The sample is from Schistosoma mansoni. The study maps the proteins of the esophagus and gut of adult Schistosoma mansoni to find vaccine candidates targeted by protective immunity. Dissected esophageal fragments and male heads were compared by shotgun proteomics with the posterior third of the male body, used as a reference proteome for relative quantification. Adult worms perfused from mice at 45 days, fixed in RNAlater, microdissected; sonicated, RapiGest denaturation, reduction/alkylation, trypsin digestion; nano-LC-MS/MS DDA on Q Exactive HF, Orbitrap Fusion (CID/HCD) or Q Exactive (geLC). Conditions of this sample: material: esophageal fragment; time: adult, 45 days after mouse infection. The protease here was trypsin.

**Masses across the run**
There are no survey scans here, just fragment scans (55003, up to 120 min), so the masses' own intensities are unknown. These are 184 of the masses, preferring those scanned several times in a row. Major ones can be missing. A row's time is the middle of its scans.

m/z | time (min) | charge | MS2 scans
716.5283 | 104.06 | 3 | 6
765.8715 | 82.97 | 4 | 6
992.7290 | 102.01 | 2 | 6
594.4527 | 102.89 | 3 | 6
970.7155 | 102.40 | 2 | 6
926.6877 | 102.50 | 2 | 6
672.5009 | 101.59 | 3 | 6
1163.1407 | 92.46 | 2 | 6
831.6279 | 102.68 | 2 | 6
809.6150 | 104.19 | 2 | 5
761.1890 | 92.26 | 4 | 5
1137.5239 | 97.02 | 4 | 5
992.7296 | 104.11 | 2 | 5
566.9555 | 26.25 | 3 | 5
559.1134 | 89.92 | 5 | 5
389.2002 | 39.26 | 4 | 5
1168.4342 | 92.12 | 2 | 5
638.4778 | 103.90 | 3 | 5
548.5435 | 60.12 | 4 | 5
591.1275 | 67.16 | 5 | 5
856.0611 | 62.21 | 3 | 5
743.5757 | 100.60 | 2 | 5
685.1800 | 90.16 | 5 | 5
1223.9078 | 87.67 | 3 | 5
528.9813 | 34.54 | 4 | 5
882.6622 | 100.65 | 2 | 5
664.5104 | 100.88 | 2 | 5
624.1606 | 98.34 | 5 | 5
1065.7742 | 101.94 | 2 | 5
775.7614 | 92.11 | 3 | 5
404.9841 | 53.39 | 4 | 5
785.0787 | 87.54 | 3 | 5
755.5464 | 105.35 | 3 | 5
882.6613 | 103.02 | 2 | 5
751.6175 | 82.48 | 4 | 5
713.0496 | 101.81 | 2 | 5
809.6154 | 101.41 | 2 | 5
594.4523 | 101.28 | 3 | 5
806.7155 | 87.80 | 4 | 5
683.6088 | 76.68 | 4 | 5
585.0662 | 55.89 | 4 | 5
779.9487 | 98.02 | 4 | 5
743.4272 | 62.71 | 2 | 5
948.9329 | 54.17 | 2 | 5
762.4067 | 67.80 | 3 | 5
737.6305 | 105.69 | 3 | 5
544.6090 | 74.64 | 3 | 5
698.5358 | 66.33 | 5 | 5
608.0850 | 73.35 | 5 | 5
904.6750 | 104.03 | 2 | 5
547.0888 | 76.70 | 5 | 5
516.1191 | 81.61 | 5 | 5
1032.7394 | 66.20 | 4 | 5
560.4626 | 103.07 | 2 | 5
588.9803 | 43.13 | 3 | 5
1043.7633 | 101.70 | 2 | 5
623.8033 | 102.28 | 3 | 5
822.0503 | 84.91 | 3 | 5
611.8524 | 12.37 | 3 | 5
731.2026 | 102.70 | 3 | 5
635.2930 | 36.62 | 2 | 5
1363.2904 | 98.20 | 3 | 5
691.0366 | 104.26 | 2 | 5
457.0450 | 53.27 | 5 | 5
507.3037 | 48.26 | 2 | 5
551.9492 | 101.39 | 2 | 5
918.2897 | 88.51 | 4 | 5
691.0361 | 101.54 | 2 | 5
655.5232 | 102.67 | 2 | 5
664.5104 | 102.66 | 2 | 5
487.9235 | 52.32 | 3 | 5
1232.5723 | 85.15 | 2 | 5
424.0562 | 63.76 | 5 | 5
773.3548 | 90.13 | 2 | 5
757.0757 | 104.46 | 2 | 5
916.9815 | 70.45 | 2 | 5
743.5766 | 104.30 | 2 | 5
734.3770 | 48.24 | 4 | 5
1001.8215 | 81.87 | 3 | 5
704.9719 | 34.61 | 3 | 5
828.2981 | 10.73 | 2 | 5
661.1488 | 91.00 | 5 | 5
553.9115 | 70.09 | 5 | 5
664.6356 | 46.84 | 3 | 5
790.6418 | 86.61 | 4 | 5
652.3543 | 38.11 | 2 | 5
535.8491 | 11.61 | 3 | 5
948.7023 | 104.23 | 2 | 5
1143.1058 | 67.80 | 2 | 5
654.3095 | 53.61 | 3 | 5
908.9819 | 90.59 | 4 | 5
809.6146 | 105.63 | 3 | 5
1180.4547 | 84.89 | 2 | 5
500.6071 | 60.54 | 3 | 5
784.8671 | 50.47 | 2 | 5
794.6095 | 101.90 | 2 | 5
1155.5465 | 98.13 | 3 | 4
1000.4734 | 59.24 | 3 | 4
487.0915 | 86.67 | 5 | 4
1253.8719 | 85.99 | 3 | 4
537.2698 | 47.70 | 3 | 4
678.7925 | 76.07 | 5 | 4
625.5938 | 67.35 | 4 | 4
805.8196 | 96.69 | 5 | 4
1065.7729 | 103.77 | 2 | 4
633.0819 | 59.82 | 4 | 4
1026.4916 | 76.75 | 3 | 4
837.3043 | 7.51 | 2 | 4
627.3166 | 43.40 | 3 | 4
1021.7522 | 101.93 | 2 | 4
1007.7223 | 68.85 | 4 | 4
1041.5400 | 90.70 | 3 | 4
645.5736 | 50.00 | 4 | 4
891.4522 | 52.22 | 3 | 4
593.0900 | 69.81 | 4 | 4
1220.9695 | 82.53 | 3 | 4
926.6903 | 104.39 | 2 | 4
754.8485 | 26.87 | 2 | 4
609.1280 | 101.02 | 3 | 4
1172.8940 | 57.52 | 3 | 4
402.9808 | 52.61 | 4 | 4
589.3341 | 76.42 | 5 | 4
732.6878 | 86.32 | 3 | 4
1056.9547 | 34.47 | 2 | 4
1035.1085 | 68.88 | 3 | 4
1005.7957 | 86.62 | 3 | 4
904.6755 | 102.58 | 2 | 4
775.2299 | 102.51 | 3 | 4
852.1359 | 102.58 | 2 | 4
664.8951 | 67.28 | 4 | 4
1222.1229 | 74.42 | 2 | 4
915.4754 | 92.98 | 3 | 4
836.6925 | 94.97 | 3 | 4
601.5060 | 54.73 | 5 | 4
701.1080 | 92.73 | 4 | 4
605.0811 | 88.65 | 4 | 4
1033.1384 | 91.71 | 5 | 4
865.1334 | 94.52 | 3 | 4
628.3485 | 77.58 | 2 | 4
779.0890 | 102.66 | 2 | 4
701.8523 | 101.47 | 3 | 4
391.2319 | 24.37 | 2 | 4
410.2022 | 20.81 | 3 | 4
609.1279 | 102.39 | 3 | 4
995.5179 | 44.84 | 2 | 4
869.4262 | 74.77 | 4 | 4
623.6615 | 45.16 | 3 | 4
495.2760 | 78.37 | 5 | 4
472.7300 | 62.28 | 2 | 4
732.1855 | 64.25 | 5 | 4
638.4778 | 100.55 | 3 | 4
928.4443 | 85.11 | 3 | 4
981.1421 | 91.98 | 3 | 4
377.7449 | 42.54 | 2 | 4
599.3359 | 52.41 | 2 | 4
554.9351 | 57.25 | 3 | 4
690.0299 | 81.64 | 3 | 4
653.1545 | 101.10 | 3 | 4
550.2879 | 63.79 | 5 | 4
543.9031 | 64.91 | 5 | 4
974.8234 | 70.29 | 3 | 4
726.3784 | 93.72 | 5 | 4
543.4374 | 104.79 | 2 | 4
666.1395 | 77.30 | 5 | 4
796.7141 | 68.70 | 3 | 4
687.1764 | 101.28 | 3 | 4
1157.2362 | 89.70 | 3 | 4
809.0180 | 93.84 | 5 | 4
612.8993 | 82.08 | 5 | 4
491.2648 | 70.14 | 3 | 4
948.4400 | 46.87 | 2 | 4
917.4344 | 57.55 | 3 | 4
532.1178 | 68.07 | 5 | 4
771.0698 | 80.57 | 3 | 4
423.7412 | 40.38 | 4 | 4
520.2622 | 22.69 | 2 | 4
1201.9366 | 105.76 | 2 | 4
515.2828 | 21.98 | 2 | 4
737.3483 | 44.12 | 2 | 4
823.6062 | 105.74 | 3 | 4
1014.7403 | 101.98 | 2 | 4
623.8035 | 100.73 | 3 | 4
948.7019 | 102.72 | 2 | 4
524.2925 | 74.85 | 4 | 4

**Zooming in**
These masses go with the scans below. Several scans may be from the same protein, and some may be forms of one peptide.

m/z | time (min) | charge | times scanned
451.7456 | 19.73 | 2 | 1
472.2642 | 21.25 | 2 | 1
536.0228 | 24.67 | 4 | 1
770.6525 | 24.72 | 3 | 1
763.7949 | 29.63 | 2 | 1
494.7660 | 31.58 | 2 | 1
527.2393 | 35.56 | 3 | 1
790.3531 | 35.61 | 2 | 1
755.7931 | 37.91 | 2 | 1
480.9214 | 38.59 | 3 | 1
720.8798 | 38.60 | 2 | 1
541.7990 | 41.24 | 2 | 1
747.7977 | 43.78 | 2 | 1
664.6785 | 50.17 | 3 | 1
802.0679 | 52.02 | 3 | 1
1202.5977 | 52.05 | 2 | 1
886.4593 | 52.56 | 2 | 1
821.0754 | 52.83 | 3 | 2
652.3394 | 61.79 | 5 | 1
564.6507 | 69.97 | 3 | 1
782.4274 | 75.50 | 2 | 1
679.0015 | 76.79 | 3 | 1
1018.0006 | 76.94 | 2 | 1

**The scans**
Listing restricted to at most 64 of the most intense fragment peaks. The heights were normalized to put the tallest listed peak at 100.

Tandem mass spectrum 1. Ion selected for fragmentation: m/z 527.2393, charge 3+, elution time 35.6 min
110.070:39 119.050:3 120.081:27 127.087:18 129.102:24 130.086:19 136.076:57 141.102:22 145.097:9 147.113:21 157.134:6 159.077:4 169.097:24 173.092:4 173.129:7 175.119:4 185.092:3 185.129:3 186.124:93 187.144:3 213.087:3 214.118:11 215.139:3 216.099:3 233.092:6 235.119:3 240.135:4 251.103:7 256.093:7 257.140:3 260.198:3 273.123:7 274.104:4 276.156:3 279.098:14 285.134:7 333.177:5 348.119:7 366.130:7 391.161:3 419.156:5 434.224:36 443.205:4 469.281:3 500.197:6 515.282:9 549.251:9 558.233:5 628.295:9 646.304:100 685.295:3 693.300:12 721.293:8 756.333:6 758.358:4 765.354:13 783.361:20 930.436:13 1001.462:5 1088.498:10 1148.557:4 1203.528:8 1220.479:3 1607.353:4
Assigned peaks: 147.113: y1 +K, 276.156: y2 +E, 333.177: y3 +G, 434.224: y4 +T, 549.251: y5 +D, 646.304: y6 +P, 783.361: y7 +H, 930.436: y8 +F, 1001.462: y9 +A, 1088.498: y10 +S, 1203.528: y11 +D, 214.118: b2 +NV, 129.102: y1-H2O, 130.086: y1-NH3, 628.295: y6-H2O, 765.354: y7-H2O, 186.124: a2, 159.077: int(SA), 185.092: int(PD-CO), 213.087: int(PD), 235.119: int(HP), 251.103: int(YD-CO), 256.093: int(DSA-H2O), 257.140: int(FH-CO), 274.104: int(DSA), 279.098: int(YD), 285.134: int(FH), 348.119: int(YDS-H2O), 366.130: int(YDS), 443.205: int(SAFH), 500.197: int(PDTGE), 110.070: immonium H, 120.081: immonium F, 136.076: immonium Y
Best candidate: NVYDSAFHPDTGEK (secure, 99%)
Source protein: Sidoreflexin (A0A5K4EZF7)

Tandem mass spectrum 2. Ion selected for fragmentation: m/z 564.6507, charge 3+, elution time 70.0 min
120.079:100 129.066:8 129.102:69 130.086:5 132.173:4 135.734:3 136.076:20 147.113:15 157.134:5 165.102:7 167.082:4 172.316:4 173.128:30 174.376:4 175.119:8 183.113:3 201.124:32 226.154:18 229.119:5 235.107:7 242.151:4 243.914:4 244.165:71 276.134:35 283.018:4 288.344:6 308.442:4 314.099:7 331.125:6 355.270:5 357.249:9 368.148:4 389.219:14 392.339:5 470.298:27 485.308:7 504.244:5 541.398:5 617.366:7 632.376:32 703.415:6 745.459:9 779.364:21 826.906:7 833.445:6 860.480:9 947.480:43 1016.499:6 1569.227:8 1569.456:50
Assigned peaks: 147.113: y1 +K, 244.165: y2 +P, 357.249: y3 +I, 485.308: y4 +Q, 632.376: y5 +F, 745.459: y6 +I, 860.480: y7 +D, 355.270: b3 +KLL, 470.298: b4 +D, 617.366: b5 +F, 947.480: b8 +SQD, 129.102: y1-H2O, 130.086: y1-NH3, 226.154: y2-H2O, 201.124: int(LD-CO), 229.119: int(LD), 235.107: int(FS), 242.151: int(QI), 276.134: int(FQ), 331.125: int(SQD), 389.219: int(IFQ), 504.244: int(QDIF), 120.079: immonium F
Best candidate: KLLDFSQDIFQIPK (secure, 99%)
Source protein: Fragile X related 1, frx1 (G4VBN1)

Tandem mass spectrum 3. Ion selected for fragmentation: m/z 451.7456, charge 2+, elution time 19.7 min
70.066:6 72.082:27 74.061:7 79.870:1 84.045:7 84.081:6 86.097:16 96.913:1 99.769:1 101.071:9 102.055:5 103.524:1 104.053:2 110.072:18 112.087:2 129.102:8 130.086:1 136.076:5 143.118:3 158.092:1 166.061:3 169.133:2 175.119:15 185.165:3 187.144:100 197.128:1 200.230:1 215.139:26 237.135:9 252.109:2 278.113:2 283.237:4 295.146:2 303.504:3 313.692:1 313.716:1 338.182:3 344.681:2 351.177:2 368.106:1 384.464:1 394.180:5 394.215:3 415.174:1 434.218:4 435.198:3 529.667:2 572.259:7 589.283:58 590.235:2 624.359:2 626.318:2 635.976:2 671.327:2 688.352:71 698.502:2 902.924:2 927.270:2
Assigned peaks: 175.119: y1 +R, 338.182: y2 +Y, 589.283: y4 +HN, 295.146: y4++, 688.352: y5 +V, 344.681: y5++, 215.139: b2 +TI, 158.092: y1-NH3, 434.218: y3-H2O, 435.198: y3-NH3, 572.259: y4-NH3, 671.327: y5-NH3, 197.128: b2-H2O, 74.061: a1, 187.144: a2, 237.135: int(VH), 252.109: int(HN), 278.113: int(NY), 351.177: int(VHN), 415.174: int(HNY), 72.082: immonium V, 86.097: immonium L/I, 110.072: immonium H, 112.087: immonium R-NH3, 136.076: immonium Y
Best candidate: TIVHNYR (probable, 95%)
Source protein: Sidoreflexin (A0A5K4EZF7)

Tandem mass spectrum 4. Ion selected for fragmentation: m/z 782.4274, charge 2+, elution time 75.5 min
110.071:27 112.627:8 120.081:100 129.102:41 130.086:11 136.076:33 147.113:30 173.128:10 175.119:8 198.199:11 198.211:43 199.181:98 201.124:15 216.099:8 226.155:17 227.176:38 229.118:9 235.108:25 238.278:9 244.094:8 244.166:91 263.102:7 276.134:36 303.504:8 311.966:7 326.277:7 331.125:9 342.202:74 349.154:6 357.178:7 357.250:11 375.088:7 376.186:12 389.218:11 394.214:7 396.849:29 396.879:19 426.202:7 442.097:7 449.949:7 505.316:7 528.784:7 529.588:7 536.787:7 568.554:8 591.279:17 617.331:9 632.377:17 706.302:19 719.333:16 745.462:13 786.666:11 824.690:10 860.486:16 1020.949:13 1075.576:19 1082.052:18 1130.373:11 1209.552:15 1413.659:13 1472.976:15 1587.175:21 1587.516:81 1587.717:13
Relative to scan 2, this peptide measures about 128.09 Da lighter. The peaks in common include scan 2's y1, y2, y3, y5, y6 and y7. Moved by the same mass: that scan's b3 to 227.176 (b2 here), b4 to 342.202 (b3 here).
Assigned peaks: 147.113: y1 +K, 244.166: y2 +P, 357.250: y3 +I, 632.377: y5 +FQ, 745.462: y6 +I, 860.486: y7 +D, 1075.576: y9 +SQ, 227.176: b2 +LL, 342.202: b3 +D, 129.102: y1-H2O, 130.086: y1-NH3, 226.155: y2-H2O, 199.181: a2, 331.125: int(SQD), 357.178: int(QDI), 376.186: int(LDF), 389.218: int(IFQ), 120.081: immonium F
Best candidate: LLDFSQDIFQIPK (secure, 99%)
Source protein: Fragile X related 1, frx1 (G4VBN1)

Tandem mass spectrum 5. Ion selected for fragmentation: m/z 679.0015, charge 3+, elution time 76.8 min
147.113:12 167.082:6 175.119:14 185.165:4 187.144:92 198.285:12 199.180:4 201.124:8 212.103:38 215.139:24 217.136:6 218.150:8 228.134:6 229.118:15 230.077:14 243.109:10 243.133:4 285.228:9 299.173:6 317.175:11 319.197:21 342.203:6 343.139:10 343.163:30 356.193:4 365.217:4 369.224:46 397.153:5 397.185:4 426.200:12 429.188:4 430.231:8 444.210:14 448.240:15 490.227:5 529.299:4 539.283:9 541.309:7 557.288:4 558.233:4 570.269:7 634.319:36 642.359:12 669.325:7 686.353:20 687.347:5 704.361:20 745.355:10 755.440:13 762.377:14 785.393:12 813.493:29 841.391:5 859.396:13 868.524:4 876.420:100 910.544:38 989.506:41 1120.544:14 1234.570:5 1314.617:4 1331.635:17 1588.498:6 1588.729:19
Assigned peaks: 147.113: y1 +K, 218.150: y2 +A, 319.197: y3 +T, 448.240: y4 +E, 634.319: y5 +W, 762.377: y6 +Q, 876.420: y7 +N, 989.506: y8 +L, 1120.544: y9 +M, 1331.635: y11 +PN, 215.139: b2 +TL, 444.210: b4 +ND, 557.288: b5 +L, 704.361: b6 +F, 201.124: y2-NH3, 430.231: y4-H2O, 745.355: y6-NH3, 859.396: y7-NH3, 1314.617: y11-NH3, 426.200: b4-H2O, 539.283: b5-H2O, 686.353: b6-H2O, 187.144: a2, 529.299: a5, 212.103: int(PN), 228.134: int(LN), 229.118: int(DL), 230.077: int(ND), 243.109: int(NQ), 343.163: int(LND), 356.193: int(LNQ), 429.188: int(NQW), 490.227: int(NDLF), 558.233: int(NQWE), 570.269: int(PNMLN)
Best candidate: TLNDLFPNMLNQWETAK (secure, 99%)
Source protein: Transcription factor BTF3 (G4VLL3)

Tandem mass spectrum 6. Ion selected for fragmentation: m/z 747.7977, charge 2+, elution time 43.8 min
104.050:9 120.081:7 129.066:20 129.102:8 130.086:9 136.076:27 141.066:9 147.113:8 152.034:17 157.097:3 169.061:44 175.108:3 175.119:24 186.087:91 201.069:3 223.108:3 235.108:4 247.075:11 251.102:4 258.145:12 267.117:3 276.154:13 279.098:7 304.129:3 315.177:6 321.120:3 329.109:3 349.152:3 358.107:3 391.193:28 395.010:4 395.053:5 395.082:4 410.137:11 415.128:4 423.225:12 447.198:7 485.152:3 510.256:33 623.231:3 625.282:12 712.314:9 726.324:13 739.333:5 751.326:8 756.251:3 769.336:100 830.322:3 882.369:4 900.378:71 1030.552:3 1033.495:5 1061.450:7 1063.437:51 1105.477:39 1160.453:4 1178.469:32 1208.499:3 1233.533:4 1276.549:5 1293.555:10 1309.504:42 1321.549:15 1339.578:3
Assigned peaks: 147.113: y1 +K, 276.154: y2 +E, 423.225: y3 +F, 510.256: y4 +S, 625.282: y5 +D, 712.314: y6 +S, 769.336: y7 +G, 900.378: y8 +M, 1063.437: y9 +Y, 1178.469: y10 +D, 1309.504: y11 +M, 186.087: b2 +GQ, 129.102: y1-H2O, 130.086: y1-NH3, 258.145: y2-H2O, 751.326: y7-H2O, 882.369: y8-H2O, 1160.453: y10-H2O, 169.061: b2-NH3, 415.128: b4-NH3, 235.108: int(SF), 247.075: int(MD), 251.102: int(DY-CO), 279.098: int(DY), 410.137: int(MDY), 104.050: immonium M, 120.081: immonium F, 136.076: immonium Y
Best candidate: GQMDYMGSDSFEK (secure, 99%)
Source protein: glycogenin glucosyltransferase (A0A3Q0KC44)

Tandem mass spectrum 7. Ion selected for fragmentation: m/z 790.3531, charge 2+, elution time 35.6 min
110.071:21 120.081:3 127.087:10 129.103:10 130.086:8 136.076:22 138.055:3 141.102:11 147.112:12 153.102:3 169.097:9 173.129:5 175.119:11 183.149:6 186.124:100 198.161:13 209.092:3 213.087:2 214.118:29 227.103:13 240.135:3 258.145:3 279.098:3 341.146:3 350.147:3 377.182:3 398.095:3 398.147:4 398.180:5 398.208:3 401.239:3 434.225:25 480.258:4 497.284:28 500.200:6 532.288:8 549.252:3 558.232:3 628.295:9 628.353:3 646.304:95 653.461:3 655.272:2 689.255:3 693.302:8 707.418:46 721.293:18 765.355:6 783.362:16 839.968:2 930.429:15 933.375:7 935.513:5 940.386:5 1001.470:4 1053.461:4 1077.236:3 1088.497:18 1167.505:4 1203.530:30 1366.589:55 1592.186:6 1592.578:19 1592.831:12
The same neutral mass as scan 1, at another charge and at about the same time. Shared peaks include that scan's y4, y5, y6, y7, y8, y9, y10 and y11.
Assigned peaks: 147.112: y1 +K, 434.225: y4 +TGE, 549.252: y5 +D, 646.304: y6 +P, 783.362: y7 +H, 930.429: y8 +F, 1001.470: y9 +A, 1088.497: y10 +S, 1203.530: y11 +D, 1366.589: y12 +Y, 214.118: b2 +NV, 377.182: b3 +Y, 129.103: y1-H2O, 130.086: y1-NH3, 258.145: y2-H2O, 628.295: y6-H2O, 765.355: y7-H2O, 186.124: a2, 213.087: int(PD), 279.098: int(YD), 350.147: int(HPD), 500.200: int(PDTGE), 110.071: immonium H, 120.081: immonium F, 136.076: immonium Y
Best candidate: NVYDSAFHPDTGEK (secure, 99%)
Source protein: Sidoreflexin (A0A5K4EZF7)

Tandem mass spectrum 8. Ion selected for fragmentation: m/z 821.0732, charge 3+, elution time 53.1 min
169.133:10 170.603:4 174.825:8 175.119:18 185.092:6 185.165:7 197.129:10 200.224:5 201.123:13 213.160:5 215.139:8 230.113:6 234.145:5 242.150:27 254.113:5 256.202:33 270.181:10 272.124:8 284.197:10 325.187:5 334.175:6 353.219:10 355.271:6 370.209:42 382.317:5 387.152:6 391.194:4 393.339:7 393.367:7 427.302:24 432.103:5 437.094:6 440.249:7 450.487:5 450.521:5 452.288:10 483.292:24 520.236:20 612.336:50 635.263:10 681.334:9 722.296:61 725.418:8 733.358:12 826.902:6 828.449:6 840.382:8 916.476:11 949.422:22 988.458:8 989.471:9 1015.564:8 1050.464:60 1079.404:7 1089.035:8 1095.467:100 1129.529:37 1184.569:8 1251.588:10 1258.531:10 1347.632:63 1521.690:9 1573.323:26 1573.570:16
Assigned peaks: 175.119: y1 +R, 391.194: y3 +SE, 520.236: y4 +E, 635.263: y5 +D, 722.296: y6 +S, 949.422: y8 +QV, 1050.464: y9 +T, 1347.632: y12 +PSL, 1521.690: y14 +SS, 242.150: b2 +(cam)-LA, 370.209: b3 +Q, 483.292: b4 +I, 612.336: b5 +E, 725.418: b6 +I, 185.092: int(SP), 197.129: int(LT-H2O), 201.123: int(IS), 215.139: int(LT), 230.113: int(TQ), 254.113: int(SSP-H2O), 272.124: int(SSP)
Best candidate: (cam)-LAQIEISQSSPSLTQVSDESER (favoured, 75%)
Source protein: glycogenin glucosyltransferase (A0A3Q0KC44), if the peptide is right

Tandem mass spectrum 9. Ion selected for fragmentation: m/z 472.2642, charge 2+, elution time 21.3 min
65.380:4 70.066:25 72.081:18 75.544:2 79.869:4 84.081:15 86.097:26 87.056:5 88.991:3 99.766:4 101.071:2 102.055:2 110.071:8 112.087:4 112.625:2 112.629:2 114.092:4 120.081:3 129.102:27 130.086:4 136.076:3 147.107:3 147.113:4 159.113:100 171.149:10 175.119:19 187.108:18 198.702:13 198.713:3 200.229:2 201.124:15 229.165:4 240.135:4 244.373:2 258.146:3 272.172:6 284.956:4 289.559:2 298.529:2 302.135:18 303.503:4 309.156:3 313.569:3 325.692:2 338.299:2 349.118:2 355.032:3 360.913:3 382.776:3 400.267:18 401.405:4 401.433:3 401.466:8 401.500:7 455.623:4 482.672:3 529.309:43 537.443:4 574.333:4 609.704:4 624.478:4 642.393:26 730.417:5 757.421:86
Assigned peaks: 175.119: y1 +R, 272.172: y2 +P, 400.267: y3 +K, 529.309: y4 +E, 642.393: y5 +I, 757.421: y6 +D, 187.108: b2 +SV, 302.135: b3 +D, 159.113: a2, 240.135: int(EK-H2O), 258.146: int(EK), 70.066: immonium P, 72.081: immonium V, 84.081: immonium K-NH3, 86.097: immonium L/I, 102.055: immonium E, 112.087: immonium R-NH3
Best candidate: SVDIEKPR (secure, 99%)
Source protein: Sidoreflexin (A0A5K4EZF7)

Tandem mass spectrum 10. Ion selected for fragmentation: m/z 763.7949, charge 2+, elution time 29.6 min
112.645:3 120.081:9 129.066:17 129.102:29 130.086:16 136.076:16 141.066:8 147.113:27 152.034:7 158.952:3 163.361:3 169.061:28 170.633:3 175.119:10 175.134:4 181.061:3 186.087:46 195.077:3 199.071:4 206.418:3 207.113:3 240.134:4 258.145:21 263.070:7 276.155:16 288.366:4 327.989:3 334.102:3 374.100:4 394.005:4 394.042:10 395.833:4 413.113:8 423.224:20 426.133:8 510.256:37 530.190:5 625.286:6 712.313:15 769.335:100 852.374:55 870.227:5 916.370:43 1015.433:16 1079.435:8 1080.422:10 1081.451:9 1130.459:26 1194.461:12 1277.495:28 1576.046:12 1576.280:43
Against scan 6, this peptide measures about 31.99 Da heavier. The peaks in common include that scan's b2, y1, y2, y3, y4, y5, y6 and y7.
Assigned peaks: 147.113: y1 +K, 276.155: y2 +E, 423.224: y3 +F, 510.256: y4 +S, 625.286: y5 +D, 712.313: y6 +S, 769.335: y7 +G, 916.370: y8 +M(ox), 1079.435: y9 +Y, 1194.461: y10 +D, 186.087: b2 +GQ, 129.102: y1-H2O, 130.086: y1-NH3, 258.145: y2-H2O, 852.374: y8-CH4SO, 1015.433: y9-CH4SO, 1130.459: y10-CH4SO, 1277.495: y11-CH4SO, 169.061: b2-NH3, 263.070: int(M(ox)D), 426.133: int(M(ox)DY), 120.081: immonium F, 136.076: immonium Y
Best candidate: GQM(ox)DYM(ox)GSDSFEK (secure, 99%)
Source protein: glycogenin glucosyltransferase (A0A3Q0KC44)

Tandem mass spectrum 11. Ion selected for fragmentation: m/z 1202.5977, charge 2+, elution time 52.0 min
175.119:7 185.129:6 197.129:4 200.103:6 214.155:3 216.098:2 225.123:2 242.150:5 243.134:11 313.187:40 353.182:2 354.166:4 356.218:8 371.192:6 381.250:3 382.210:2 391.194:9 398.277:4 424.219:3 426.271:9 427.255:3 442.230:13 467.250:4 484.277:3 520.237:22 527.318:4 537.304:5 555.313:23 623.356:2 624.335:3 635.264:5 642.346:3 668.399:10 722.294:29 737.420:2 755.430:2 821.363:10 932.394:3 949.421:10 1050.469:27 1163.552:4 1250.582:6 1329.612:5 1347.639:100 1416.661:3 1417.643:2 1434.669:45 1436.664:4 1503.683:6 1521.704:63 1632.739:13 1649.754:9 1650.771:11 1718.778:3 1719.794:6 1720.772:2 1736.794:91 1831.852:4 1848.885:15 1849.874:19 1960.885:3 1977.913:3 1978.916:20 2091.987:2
Assigned peaks: 175.119: y1 +R, 391.194: y3 +SE, 520.237: y4 +E, 635.264: y5 +D, 722.294: y6 +S, 821.363: y7 +V, 949.421: y8 +Q, 1050.469: y9 +T, 1163.552: y10 +L, 1250.582: y11 +S, 1347.639: y12 +P, 1434.669: y13 +S, 1521.704: y14 +S, 1649.754: y15 +Q, 1736.794: y16 +S, 1849.874: y17 +I, 1978.916: y18 +E, 2091.987: y19 +I, 185.129: b2 +LA, 313.187: b3 +Q, 426.271: b4 +I, 555.313: b5 +E, 668.399: b6 +I, 755.430: b7 +S, 932.394: y8-NH3, 1416.661: y13-H2O, 1417.643: y13-NH3, 1503.683: y14-H2O, 1632.739: y15-NH3, 1718.778: y16-H2O, 1831.852: y17-H2O, 537.304: b5-H2O, 737.420: b7-H2O, 398.277: a4, 527.318: a5, 200.103: int(AQ), 214.155: int(QI-CO), 216.098: int(SQ), 225.123: int(IE-H2O), 242.150: int(QI), 243.134: int(IE), 353.182: int(QIE-H2O), 356.218: int(IEI), 371.192: int(QIE), 442.230: int(AQIE), 484.277: int(QIEI), 1650.771: y15 isotope
Best candidate: LAQIEISQSSPSLTQVSDESER (secure, 99%)
Source protein: glycogenin glucosyltransferase (A0A3Q0KC44)

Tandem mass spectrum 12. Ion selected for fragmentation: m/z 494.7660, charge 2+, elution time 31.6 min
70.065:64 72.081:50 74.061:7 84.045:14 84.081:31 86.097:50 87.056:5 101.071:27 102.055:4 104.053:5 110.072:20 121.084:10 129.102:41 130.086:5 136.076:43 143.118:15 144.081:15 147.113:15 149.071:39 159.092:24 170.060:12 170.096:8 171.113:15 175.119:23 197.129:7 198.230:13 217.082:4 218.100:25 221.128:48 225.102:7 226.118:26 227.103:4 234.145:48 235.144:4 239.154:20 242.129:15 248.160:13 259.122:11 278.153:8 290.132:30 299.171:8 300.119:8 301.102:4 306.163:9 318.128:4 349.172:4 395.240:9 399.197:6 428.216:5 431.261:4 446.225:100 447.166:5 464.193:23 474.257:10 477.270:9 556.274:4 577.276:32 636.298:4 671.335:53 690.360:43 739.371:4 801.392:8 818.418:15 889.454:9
Assigned peaks: 175.119: y1 +R, 464.193: y3 +C(cam)E, 577.276: y4 +I, 690.360: y5 +L, 818.418: y6 +Q, 889.454: y7 +A, 171.113: b2 +VA, 299.171: b3 +Q, 447.166: y3-NH3, 801.392: y6-NH3, 143.118: a2, 72.081: immonium V, 84.045: immonium E-H2O, 86.097: immonium L/I, 101.071: immonium Q, 102.055: immonium E
Best candidate: VAQLIC(cam)ER (secure, 99%)
Source protein: Deoxyuridine 5'-triphosphate nucleotidohydrolase (G4V790)

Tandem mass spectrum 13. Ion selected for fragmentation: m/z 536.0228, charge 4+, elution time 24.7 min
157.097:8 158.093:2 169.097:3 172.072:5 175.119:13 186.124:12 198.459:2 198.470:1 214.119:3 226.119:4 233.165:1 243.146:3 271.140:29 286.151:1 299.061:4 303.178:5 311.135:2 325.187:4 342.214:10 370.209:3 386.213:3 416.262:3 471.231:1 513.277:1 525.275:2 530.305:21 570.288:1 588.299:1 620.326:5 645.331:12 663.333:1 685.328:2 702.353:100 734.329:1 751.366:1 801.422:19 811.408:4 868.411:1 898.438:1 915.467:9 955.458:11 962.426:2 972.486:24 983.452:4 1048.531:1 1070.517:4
Assigned peaks: 175.119: y1 +R, 386.213: y4 +PGG, 620.326: y6 +PH, 1048.531: y10, 588.299: b5, 751.366: b6 +Y, 158.093: y1-NH3, 570.288: b5-H2O, 734.329: b6-NH3, 962.426: b8-NH3
Best candidate: KQETTYNNIANSRPHPGGR picked at isotope +1 (probable, 90%)
Source protein: Fragile X related 1, frx1 (G4VBN1)

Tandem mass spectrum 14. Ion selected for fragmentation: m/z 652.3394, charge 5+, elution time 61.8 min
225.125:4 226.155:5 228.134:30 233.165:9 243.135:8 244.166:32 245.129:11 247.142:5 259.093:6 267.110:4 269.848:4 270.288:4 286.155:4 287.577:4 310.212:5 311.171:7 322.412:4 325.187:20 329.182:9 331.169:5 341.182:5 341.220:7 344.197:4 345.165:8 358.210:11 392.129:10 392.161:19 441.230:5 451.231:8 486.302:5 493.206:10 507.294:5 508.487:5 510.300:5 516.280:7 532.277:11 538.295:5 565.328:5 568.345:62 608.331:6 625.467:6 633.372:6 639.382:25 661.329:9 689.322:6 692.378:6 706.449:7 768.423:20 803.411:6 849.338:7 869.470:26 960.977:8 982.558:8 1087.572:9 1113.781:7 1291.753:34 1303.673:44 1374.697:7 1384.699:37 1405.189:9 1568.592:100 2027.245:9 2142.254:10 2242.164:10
Assigned peaks: 244.166: y2 +PK, 358.210: y3 +N, 486.302: y4 +K, 633.372: y5 +F, 1384.699: y12, 960.977: y16++, 228.134: b2 +LN, 341.220: b3 +L, 226.155: y2-H2O, 341.182: y3-NH3, 538.295: b5-H2O
Best candidate: LNLNTIPTIEEVNMYKPDGTMIHFKNPK (probable, 90%)
Source protein: Transcription factor BTF3 (G4VLL3)

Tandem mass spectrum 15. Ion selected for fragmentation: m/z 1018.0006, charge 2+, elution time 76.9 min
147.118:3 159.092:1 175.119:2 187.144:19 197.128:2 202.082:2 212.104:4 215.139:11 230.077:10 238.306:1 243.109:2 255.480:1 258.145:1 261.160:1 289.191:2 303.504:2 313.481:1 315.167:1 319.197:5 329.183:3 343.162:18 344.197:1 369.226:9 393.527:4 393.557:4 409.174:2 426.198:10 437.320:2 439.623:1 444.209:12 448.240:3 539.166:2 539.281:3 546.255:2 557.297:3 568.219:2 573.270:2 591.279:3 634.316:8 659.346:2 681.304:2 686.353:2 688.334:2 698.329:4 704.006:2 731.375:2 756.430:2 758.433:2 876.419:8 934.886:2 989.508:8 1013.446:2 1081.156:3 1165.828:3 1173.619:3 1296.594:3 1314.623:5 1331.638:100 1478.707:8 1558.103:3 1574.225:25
The same neutral mass as scan 5, in a different charge state and at about the same time. The peaks in common include scan 5's b4, b5, y3, y4, y5, y7, y8 and y11.
Assigned peaks: 319.197: y3 +TAK, 448.240: y4 +E, 634.316: y5 +W, 876.419: y7 +NQ, 989.508: y8 +L, 1331.638: y11 +PNM, 1478.707: y12 +F, 215.139: b2 +TL, 329.183: b3 +N, 444.209: b4 +D, 557.297: b5 +L, 1314.623: y11-NH3, 197.128: b2-H2O, 426.198: b4-H2O, 539.281: b5-H2O, 686.353: b6-H2O, 187.144: a2, 202.082: int(ND-CO), 212.104: int(PN), 230.077: int(ND), 243.109: int(NQ), 261.160: int(LF), 343.162: int(LND), 698.329: int(PNMLNQ), 159.092: immonium W
Best candidate: TLNDLFPNMLNQWETAK (secure, 99%)
Source protein: Transcription factor BTF3 (G4VLL3)

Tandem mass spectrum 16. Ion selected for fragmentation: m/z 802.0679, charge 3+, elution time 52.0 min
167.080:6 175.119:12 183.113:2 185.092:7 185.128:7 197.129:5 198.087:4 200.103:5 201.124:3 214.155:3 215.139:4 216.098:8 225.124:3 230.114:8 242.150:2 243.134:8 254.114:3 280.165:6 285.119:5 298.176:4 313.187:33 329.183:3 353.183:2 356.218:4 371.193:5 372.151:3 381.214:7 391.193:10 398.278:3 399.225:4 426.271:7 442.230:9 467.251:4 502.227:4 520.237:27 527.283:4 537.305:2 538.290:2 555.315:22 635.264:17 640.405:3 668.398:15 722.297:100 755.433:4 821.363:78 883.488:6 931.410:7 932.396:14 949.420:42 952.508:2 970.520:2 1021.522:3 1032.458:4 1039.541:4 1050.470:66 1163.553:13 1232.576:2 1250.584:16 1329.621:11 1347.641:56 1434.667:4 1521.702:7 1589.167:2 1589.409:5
Same neutral mass as scan 11, at another charge and at about the same time. Recurring here: scan 11's y7, y8, y9, y10, y11, y12, y13 and y14.
Assigned peaks: 175.119: y1 +R, 391.193: y3 +SE, 520.237: y4 +E, 635.264: y5 +D, 722.297: y6 +S, 821.363: y7 +V, 949.420: y8 +Q, 1050.470: y9 +T, 1163.553: y10 +L, 1250.584: y11 +S, 1347.641: y12 +P, 1434.667: y13 +S, 1521.702: y14 +S, 185.128: b2 +LA, 313.187: b3 +Q, 426.271: b4 +I, 555.315: b5 +E, 668.398: b6 +I, 755.433: b7 +S, 883.488: b8 +Q, 970.520: b9 +S, 502.227: y4-H2O, 931.410: y8-H2O, 932.396: y8-NH3, 1032.458: y9-H2O, 1232.576: y11-H2O, 1329.621: y12-H2O, 537.305: b5-H2O, 538.290: b5-NH3, 952.508: b9-H2O, 1039.541: b10-H2O, 398.278: a4, 640.405: a6, 167.080: int(SP-H2O), 183.113: int(IS-H2O), 185.092: int(SP), 197.129: int(LT-H2O), 198.087: int(SQ-H2O), 200.103: int(AQ), 201.124: int(IS), 214.155: int(QI-CO), 215.139: int(LT), 216.098: int(SQ), 225.124: int(IE-H2O), 230.114: int(TQ), 242.150: int(QI), 243.134: int(IE), 280.165: int(PSL-H2O), 298.176: int(PSL), 329.183: int(ISQ), 353.183: int(QIE-H2O), 356.218: int(IEI), 371.193: int(QIE), 399.225: int(PSLT), 442.230: int(AQIE), 527.283: int(PSLTQ)
Best candidate: LAQIEISQSSPSLTQVSDESER (secure, 99%)
Source protein: glycogenin glucosyltransferase (A0A3Q0KC44)

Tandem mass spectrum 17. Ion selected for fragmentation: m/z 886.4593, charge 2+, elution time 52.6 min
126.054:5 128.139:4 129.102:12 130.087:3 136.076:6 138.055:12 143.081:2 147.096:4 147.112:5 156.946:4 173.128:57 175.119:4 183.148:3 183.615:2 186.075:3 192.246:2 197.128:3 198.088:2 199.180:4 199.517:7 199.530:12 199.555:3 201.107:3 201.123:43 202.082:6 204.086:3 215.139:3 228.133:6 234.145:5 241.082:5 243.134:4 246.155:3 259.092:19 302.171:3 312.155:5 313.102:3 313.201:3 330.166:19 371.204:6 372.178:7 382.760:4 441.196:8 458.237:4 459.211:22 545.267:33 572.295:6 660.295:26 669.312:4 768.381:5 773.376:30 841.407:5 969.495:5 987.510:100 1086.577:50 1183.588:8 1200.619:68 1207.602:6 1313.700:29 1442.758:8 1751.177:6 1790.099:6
Assigned peaks: 147.112: y1 +K, 234.145: y2 +S, 371.204: y3 +H, 458.237: y4 +S, 545.267: y5 +S, 660.295: y6 +D, 773.376: y7 +L, 987.510: y9 +TL, 1086.577: y10 +V, 1200.619: y11 +N, 1313.700: y12 +L, 1442.758: y13 +E, 201.123: b2 +SL, 330.166: b3 +E, 459.211: b4 +E, 572.295: b5 +L, 129.102: y1-H2O, 130.087: y1-NH3, 969.495: y9-H2O, 1183.588: y11-NH3, 312.155: b3-H2O, 441.196: b4-H2O, 669.312: b6-NH3, 768.381: b7-NH3, 173.128: a2, 302.171: a3, 197.128: int(TL-H2O), 215.139: int(TL), 228.133: int(LN), 241.082: int(EE-H2O), 243.134: int(LE), 259.092: int(EE), 372.178: int(LEE)
Best candidate: SLEELNVTLLDSSHSK (secure, 99%)
Source protein: Fragile X related 1, frx1 (G4VBN1)

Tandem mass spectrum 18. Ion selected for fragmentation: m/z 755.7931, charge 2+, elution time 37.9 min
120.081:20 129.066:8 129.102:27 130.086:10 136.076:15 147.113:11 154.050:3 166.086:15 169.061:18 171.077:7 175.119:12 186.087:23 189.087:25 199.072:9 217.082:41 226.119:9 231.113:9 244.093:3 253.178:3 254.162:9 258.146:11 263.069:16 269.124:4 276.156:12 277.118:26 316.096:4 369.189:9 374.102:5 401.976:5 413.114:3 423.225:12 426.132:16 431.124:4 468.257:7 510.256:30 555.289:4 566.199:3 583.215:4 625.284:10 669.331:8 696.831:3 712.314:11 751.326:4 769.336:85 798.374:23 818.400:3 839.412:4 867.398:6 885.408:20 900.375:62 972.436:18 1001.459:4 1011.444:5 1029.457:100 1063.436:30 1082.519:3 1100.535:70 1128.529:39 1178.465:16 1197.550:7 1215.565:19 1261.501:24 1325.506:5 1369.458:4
Relative to scan 10, this peptide measures about 16.00 Da lighter. The peaks in common include scan 10's b2, y1, y2, y3, y4, y5, y6 and y7. Moved by the same mass: scan 10's y8 to 900.375, y9 to 1063.436, y10 to 1178.465.
Assigned peaks: 147.113: y1 +K, 276.156: y2 +E, 423.225: y3 +F, 510.256: y4 +S, 625.284: y5 +D, 712.314: y6 +S, 769.336: y7 +G, 900.375: y8 +M, 1063.436: y9 +Y, 1178.465: y10 +D, 1325.506: y11 +M(ox), 186.087: b2 +GQ, 129.102: y1-H2O, 130.086: y1-NH3, 258.146: y2-H2O, 751.326: y7-H2O, 1261.501: y11-CH4SO, 169.061: b2-NH3, 269.124: b3-CH4SO, 316.096: b3-NH3, 431.124: b4-NH3, 426.132: int(M(ox)DY), 120.081: immonium F, 136.076: immonium Y
Best candidate: GQM(ox)DYMGSDSFEK (secure, 99%)
Source protein: glycogenin glucosyltransferase (A0A3Q0KC44)
Looks chimeric with: RPDVSNESSGVSEF/2 at m/z 755.34, with 166.086: y1, 254.162: b2, 369.189: b3, 468.257: b4, 555.289: b5, 669.331: b6, 798.374: b7, 885.408: b8, 972.436: b9, 1029.457: b10, 1128.529: b11, 1215.565: b12

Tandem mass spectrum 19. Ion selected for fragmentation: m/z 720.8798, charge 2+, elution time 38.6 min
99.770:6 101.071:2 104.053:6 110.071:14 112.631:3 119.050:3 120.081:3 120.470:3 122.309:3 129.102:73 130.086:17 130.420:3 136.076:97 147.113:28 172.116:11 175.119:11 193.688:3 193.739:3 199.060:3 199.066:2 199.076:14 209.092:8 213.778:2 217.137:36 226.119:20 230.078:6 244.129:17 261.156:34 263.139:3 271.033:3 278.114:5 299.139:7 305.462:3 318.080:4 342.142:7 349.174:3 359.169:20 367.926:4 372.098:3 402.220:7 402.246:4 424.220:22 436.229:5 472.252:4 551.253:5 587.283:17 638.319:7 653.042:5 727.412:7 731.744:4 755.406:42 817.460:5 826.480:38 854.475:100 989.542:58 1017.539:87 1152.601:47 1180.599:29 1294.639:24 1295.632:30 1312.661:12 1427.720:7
Assigned peaks: 147.113: y1 +K, 261.156: y2 +N, 424.220: y3 +Y, 587.283: y4 +Y, 359.169: b3 +SDR, 472.252: b4 +L, 755.406: b7 +PSV, 854.475: b8 +V, 1017.539: b9 +Y, 1180.599: b10 +Y, 1294.639: b11 +N, 129.102: y1-H2O, 130.086: y1-NH3, 244.129: y2-NH3, 342.142: b3-NH3, 727.412: a7, 826.480: a8, 989.542: a9, 1152.601: a10, 263.139: int(VY), 278.114: int(YN), 136.076: immonium Y, 1295.632: b11 isotope
Best candidate: SDRLPSVVYYNK (secure, 99%)
Source protein: Sidoreflexin (A0A5K4EZF7)

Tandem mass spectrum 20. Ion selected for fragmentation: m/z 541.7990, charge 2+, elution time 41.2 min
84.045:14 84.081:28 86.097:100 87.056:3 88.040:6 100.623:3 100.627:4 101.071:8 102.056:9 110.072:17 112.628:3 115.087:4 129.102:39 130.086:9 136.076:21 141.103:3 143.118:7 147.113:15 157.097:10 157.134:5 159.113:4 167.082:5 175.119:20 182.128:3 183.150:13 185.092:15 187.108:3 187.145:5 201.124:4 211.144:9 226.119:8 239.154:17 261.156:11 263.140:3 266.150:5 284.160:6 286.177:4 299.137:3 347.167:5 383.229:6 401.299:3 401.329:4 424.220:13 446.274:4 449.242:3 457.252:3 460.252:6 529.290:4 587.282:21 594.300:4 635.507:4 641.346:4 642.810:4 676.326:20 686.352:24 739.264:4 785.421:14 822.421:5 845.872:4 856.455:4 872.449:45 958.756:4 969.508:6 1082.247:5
Relative to scan 19, the neutral mass is about 358.16 Da lighter. The peaks in common include that scan's y1, y2, y3 and y4.
Assigned peaks: 147.113: y1 +K, 261.156: y2 +N, 424.220: y3 +Y, 587.282: y4 +Y, 686.352: y5 +V, 785.421: y6 +V, 872.449: y7 +S, 969.508: y8 +P, 211.144: b2 +LP, 129.102: y1-H2O, 130.086: y1-NH3, 183.150: a2, 157.097: int(PS-CO), 159.113: int(SV-CO), 167.082: int(PS-H2O), 185.092: int(PS), 187.108: int(SV), 263.140: int(VY), 266.150: int(PSV-H2O), 284.160: int(PSV), 286.177: int(SVV), 383.229: int(PSVV), 449.242: int(SVVY), 84.081: immonium K-NH3, 86.097: immonium L/I, 87.056: immonium N, 136.076: immonium Y
Best candidate: LPSVVYYNK (secure, 99%)
Source protein: Sidoreflexin (A0A5K4EZF7)

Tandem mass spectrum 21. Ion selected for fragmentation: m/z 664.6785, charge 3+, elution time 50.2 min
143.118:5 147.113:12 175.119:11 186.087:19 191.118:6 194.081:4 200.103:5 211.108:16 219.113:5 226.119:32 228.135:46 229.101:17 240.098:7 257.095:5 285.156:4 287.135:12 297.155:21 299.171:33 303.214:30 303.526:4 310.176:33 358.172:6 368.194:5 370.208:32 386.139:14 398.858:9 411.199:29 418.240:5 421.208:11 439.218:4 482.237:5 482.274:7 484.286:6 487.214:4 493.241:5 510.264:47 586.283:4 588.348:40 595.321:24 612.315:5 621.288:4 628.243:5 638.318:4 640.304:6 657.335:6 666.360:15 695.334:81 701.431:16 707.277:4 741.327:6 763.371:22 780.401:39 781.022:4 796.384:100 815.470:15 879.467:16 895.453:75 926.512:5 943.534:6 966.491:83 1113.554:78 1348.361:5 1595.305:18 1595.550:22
Assigned peaks: 147.113: y1 +K, 310.176: y2 +Y, 439.218: y3 +E, 638.318: y5 +QA, 695.334: y6 +G, 796.384: y7 +T, 895.453: y8 +V, 966.491: y9 +A, 1113.554: y10 +F, 228.135: b2 +VQ, 299.171: b3 +A, 370.208: b4 +A, 595.321: b6 +PQ, 666.360: b7 +A, 780.401: b8 +N, 879.467: b9 +V, 421.208: y3-H2O, 621.288: y5-NH3, 211.108: b2-NH3, 186.087: int(AN), 191.118: int(FA-CO), 200.103: int(QA), 219.113: int(FA), 226.119: int(PQ), 285.156: int(ANV), 287.135: int(TGQ), 297.155: int(APQ), 358.172: int(TGQA), 368.194: int(QAAP), 411.199: int(PQAN), 510.264: int(PQANV), 657.335: int(PQANVF)
Best candidate: VQAAPQANVFAVTGQAEYK (secure, 99%)
Source protein: Transcription factor BTF3 (G4VLL3)

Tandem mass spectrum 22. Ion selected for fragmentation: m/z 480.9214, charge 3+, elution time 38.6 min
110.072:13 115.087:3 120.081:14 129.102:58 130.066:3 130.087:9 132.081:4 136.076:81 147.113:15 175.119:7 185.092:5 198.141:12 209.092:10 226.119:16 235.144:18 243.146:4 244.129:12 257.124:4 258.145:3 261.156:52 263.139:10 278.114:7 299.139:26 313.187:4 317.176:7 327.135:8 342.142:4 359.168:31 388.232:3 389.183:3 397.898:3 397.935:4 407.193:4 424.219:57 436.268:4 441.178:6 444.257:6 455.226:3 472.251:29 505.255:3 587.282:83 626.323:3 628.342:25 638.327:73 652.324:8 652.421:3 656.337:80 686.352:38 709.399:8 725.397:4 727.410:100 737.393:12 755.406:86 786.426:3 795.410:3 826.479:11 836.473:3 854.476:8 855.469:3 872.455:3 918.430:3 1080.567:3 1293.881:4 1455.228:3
The same neutral mass as scan 19, in a different charge state and at about the same time. Recurring here: scan 19's b3, b4, b7, b8, y1, y2, y3 and y4.
Assigned peaks: 147.113: y1 +K, 261.156: y2 +N, 424.219: y3 +Y, 587.282: y4 +Y, 686.352: y5 +V, 872.455: y7 +SV, 359.168: b3 +SDR, 472.251: b4 +L, 656.337: b6 +PS, 755.406: b7 +V, 854.476: b8 +V, 129.102: y1-H2O, 130.087: y1-NH3, 243.146: y2-H2O, 244.129: y2-NH3, 407.193: y3-NH3, 342.142: b3-NH3, 455.226: b4-NH3, 638.327: b6-H2O, 737.393: b7-H2O, 444.257: a4, 628.342: a6, 727.410: a7, 826.479: a8, 185.092: int(PS), 235.144: int(VY-CO), 263.139: int(VY), 278.114: int(YN), 299.139: int(YY-CO), 327.135: int(YY), 441.178: int(YYN), 136.076: immonium Y
Best candidate: SDRLPSVVYYNK (secure, 99%)
Source protein: Sidoreflexin (A0A5K4EZF7)

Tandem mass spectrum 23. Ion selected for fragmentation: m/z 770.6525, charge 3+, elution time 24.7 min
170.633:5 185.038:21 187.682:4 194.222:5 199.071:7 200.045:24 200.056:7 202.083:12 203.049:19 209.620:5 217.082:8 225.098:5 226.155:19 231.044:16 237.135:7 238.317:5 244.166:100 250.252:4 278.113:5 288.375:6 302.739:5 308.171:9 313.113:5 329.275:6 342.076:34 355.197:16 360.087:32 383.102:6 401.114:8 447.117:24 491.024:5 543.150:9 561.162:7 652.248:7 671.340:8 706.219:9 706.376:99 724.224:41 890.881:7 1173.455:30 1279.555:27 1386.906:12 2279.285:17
Assigned peaks: 244.166: y2 +PK, 1279.555: y11, 231.044: b2 +C(pyrocam)S, 360.087: b3 +E, 447.117: b4 +S, 561.162: b5 +N, 724.224: b6 +Y, 226.155: y2-H2O, 355.197: y3-H2O, 342.076: b3-H2O, 543.150: b5-H2O, 706.219: b6-H2O, 203.049: a2, 199.071: int(SE-H2O), 202.083: int(SN), 217.082: int(SE), 225.098: int(HS), 237.135: int(VH), 278.113: int(NY), 308.171: int(AVH)
Best candidate: C(pyrocam)SESNYAVHSNSC(cam)SNKEEPK (uncertain, 40%)
Source protein: Fragile X related 1, frx1 (G4VBN1), if the peptide is right

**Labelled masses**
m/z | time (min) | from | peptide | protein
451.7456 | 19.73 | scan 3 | TIVHNYR | Sidoreflexin (A0A5K4EZF7)
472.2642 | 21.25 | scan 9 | SVDIEKPR | Sidoreflexin (A0A5K4EZF7)
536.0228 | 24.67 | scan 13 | KQETTYNNIANSRPHPGGR picked at isotope +1 | Fragile X related 1, frx1 (G4VBN1)
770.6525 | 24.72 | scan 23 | C(pyrocam)SESNYAVHSNSC(cam)SNKEEPK (only a guess) | Fragile X related 1, frx1 (G4VBN1), if the peptide is right
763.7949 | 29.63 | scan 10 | GQM(ox)DYM(ox)GSDSFEK | glycogenin glucosyltransferase (A0A3Q0KC44)
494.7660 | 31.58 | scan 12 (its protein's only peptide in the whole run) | VAQLIC(cam)ER | Deoxyuridine 5'-triphosphate nucleotidohydrolase (G4V790) (rests on one peptide)
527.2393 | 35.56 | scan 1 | NVYDSAFHPDTGEK | Sidoreflexin (A0A5K4EZF7)
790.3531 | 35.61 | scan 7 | NVYDSAFHPDTGEK | Sidoreflexin (A0A5K4EZF7)
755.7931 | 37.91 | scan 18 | GQM(ox)DYMGSDSFEK | glycogenin glucosyltransferase (A0A3Q0KC44)
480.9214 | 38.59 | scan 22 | SDRLPSVVYYNK | Sidoreflexin (A0A5K4EZF7)
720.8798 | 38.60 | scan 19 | SDRLPSVVYYNK | Sidoreflexin (A0A5K4EZF7)
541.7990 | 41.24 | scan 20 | LPSVVYYNK | Sidoreflexin (A0A5K4EZF7)
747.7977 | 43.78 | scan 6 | GQMDYMGSDSFEK | glycogenin glucosyltransferase (A0A3Q0KC44)
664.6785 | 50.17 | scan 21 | VQAAPQANVFAVTGQAEYK | Transcription factor BTF3 (G4VLL3)
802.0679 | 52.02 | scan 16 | LAQIEISQSSPSLTQVSDESER | glycogenin glucosyltransferase (A0A3Q0KC44)
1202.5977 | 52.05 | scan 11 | LAQIEISQSSPSLTQVSDESER | glycogenin glucosyltransferase (A0A3Q0KC44)
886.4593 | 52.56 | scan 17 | SLEELNVTLLDSSHSK | Fragile X related 1, frx1 (G4VBN1)
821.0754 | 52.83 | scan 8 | (cam)-LAQIEISQSSPSLTQVSDESER (uncertain) | glycogenin glucosyltransferase (A0A3Q0KC44), if the peptide is right
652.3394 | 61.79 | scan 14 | LNLNTIPTIEEVNMYKPDGTMIHFKNPK | Transcription factor BTF3 (G4VLL3)
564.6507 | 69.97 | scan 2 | KLLDFSQDIFQIPK | Fragile X related 1, frx1 (G4VBN1)
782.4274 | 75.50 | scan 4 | LLDFSQDIFQIPK | Fragile X related 1, frx1 (G4VBN1)
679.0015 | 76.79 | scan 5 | TLNDLFPNMLNQWETAK | Transcription factor BTF3 (G4VLL3)
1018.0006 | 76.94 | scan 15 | TLNDLFPNMLNQWETAK | Transcription factor BTF3 (G4VLL3)

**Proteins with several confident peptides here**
- Scans 1, 3, 7, 9, 19, 20 and 22: 5 peptides of Sidoreflexin (A0A5K4EZF7). These scans cover residues 13-20, 54-60, 78-91 and 316-327 of its 329 residues.
- Scans 2, 4, 13 and 17: 4 peptides of Fragile X related 1, frx1 (G4VBN1). These scans cover residues 29-44, 347-360 and 501-519 of its 598 residues. Scan 23 may belong here too.
- Scans 5, 14, 15 and 21: 3 peptides of Transcription factor BTF3 (G4VLL3). These scans cover residues 54-117 of its 155 residues.
- Scans 6, 10, 11, 16 and 18: 2 peptides of glycogenin glucosyltransferase (A0A3Q0KC44). These scans cover residues 269-290 and 297-309 of its 320 residues. Scan 8 may belong here too.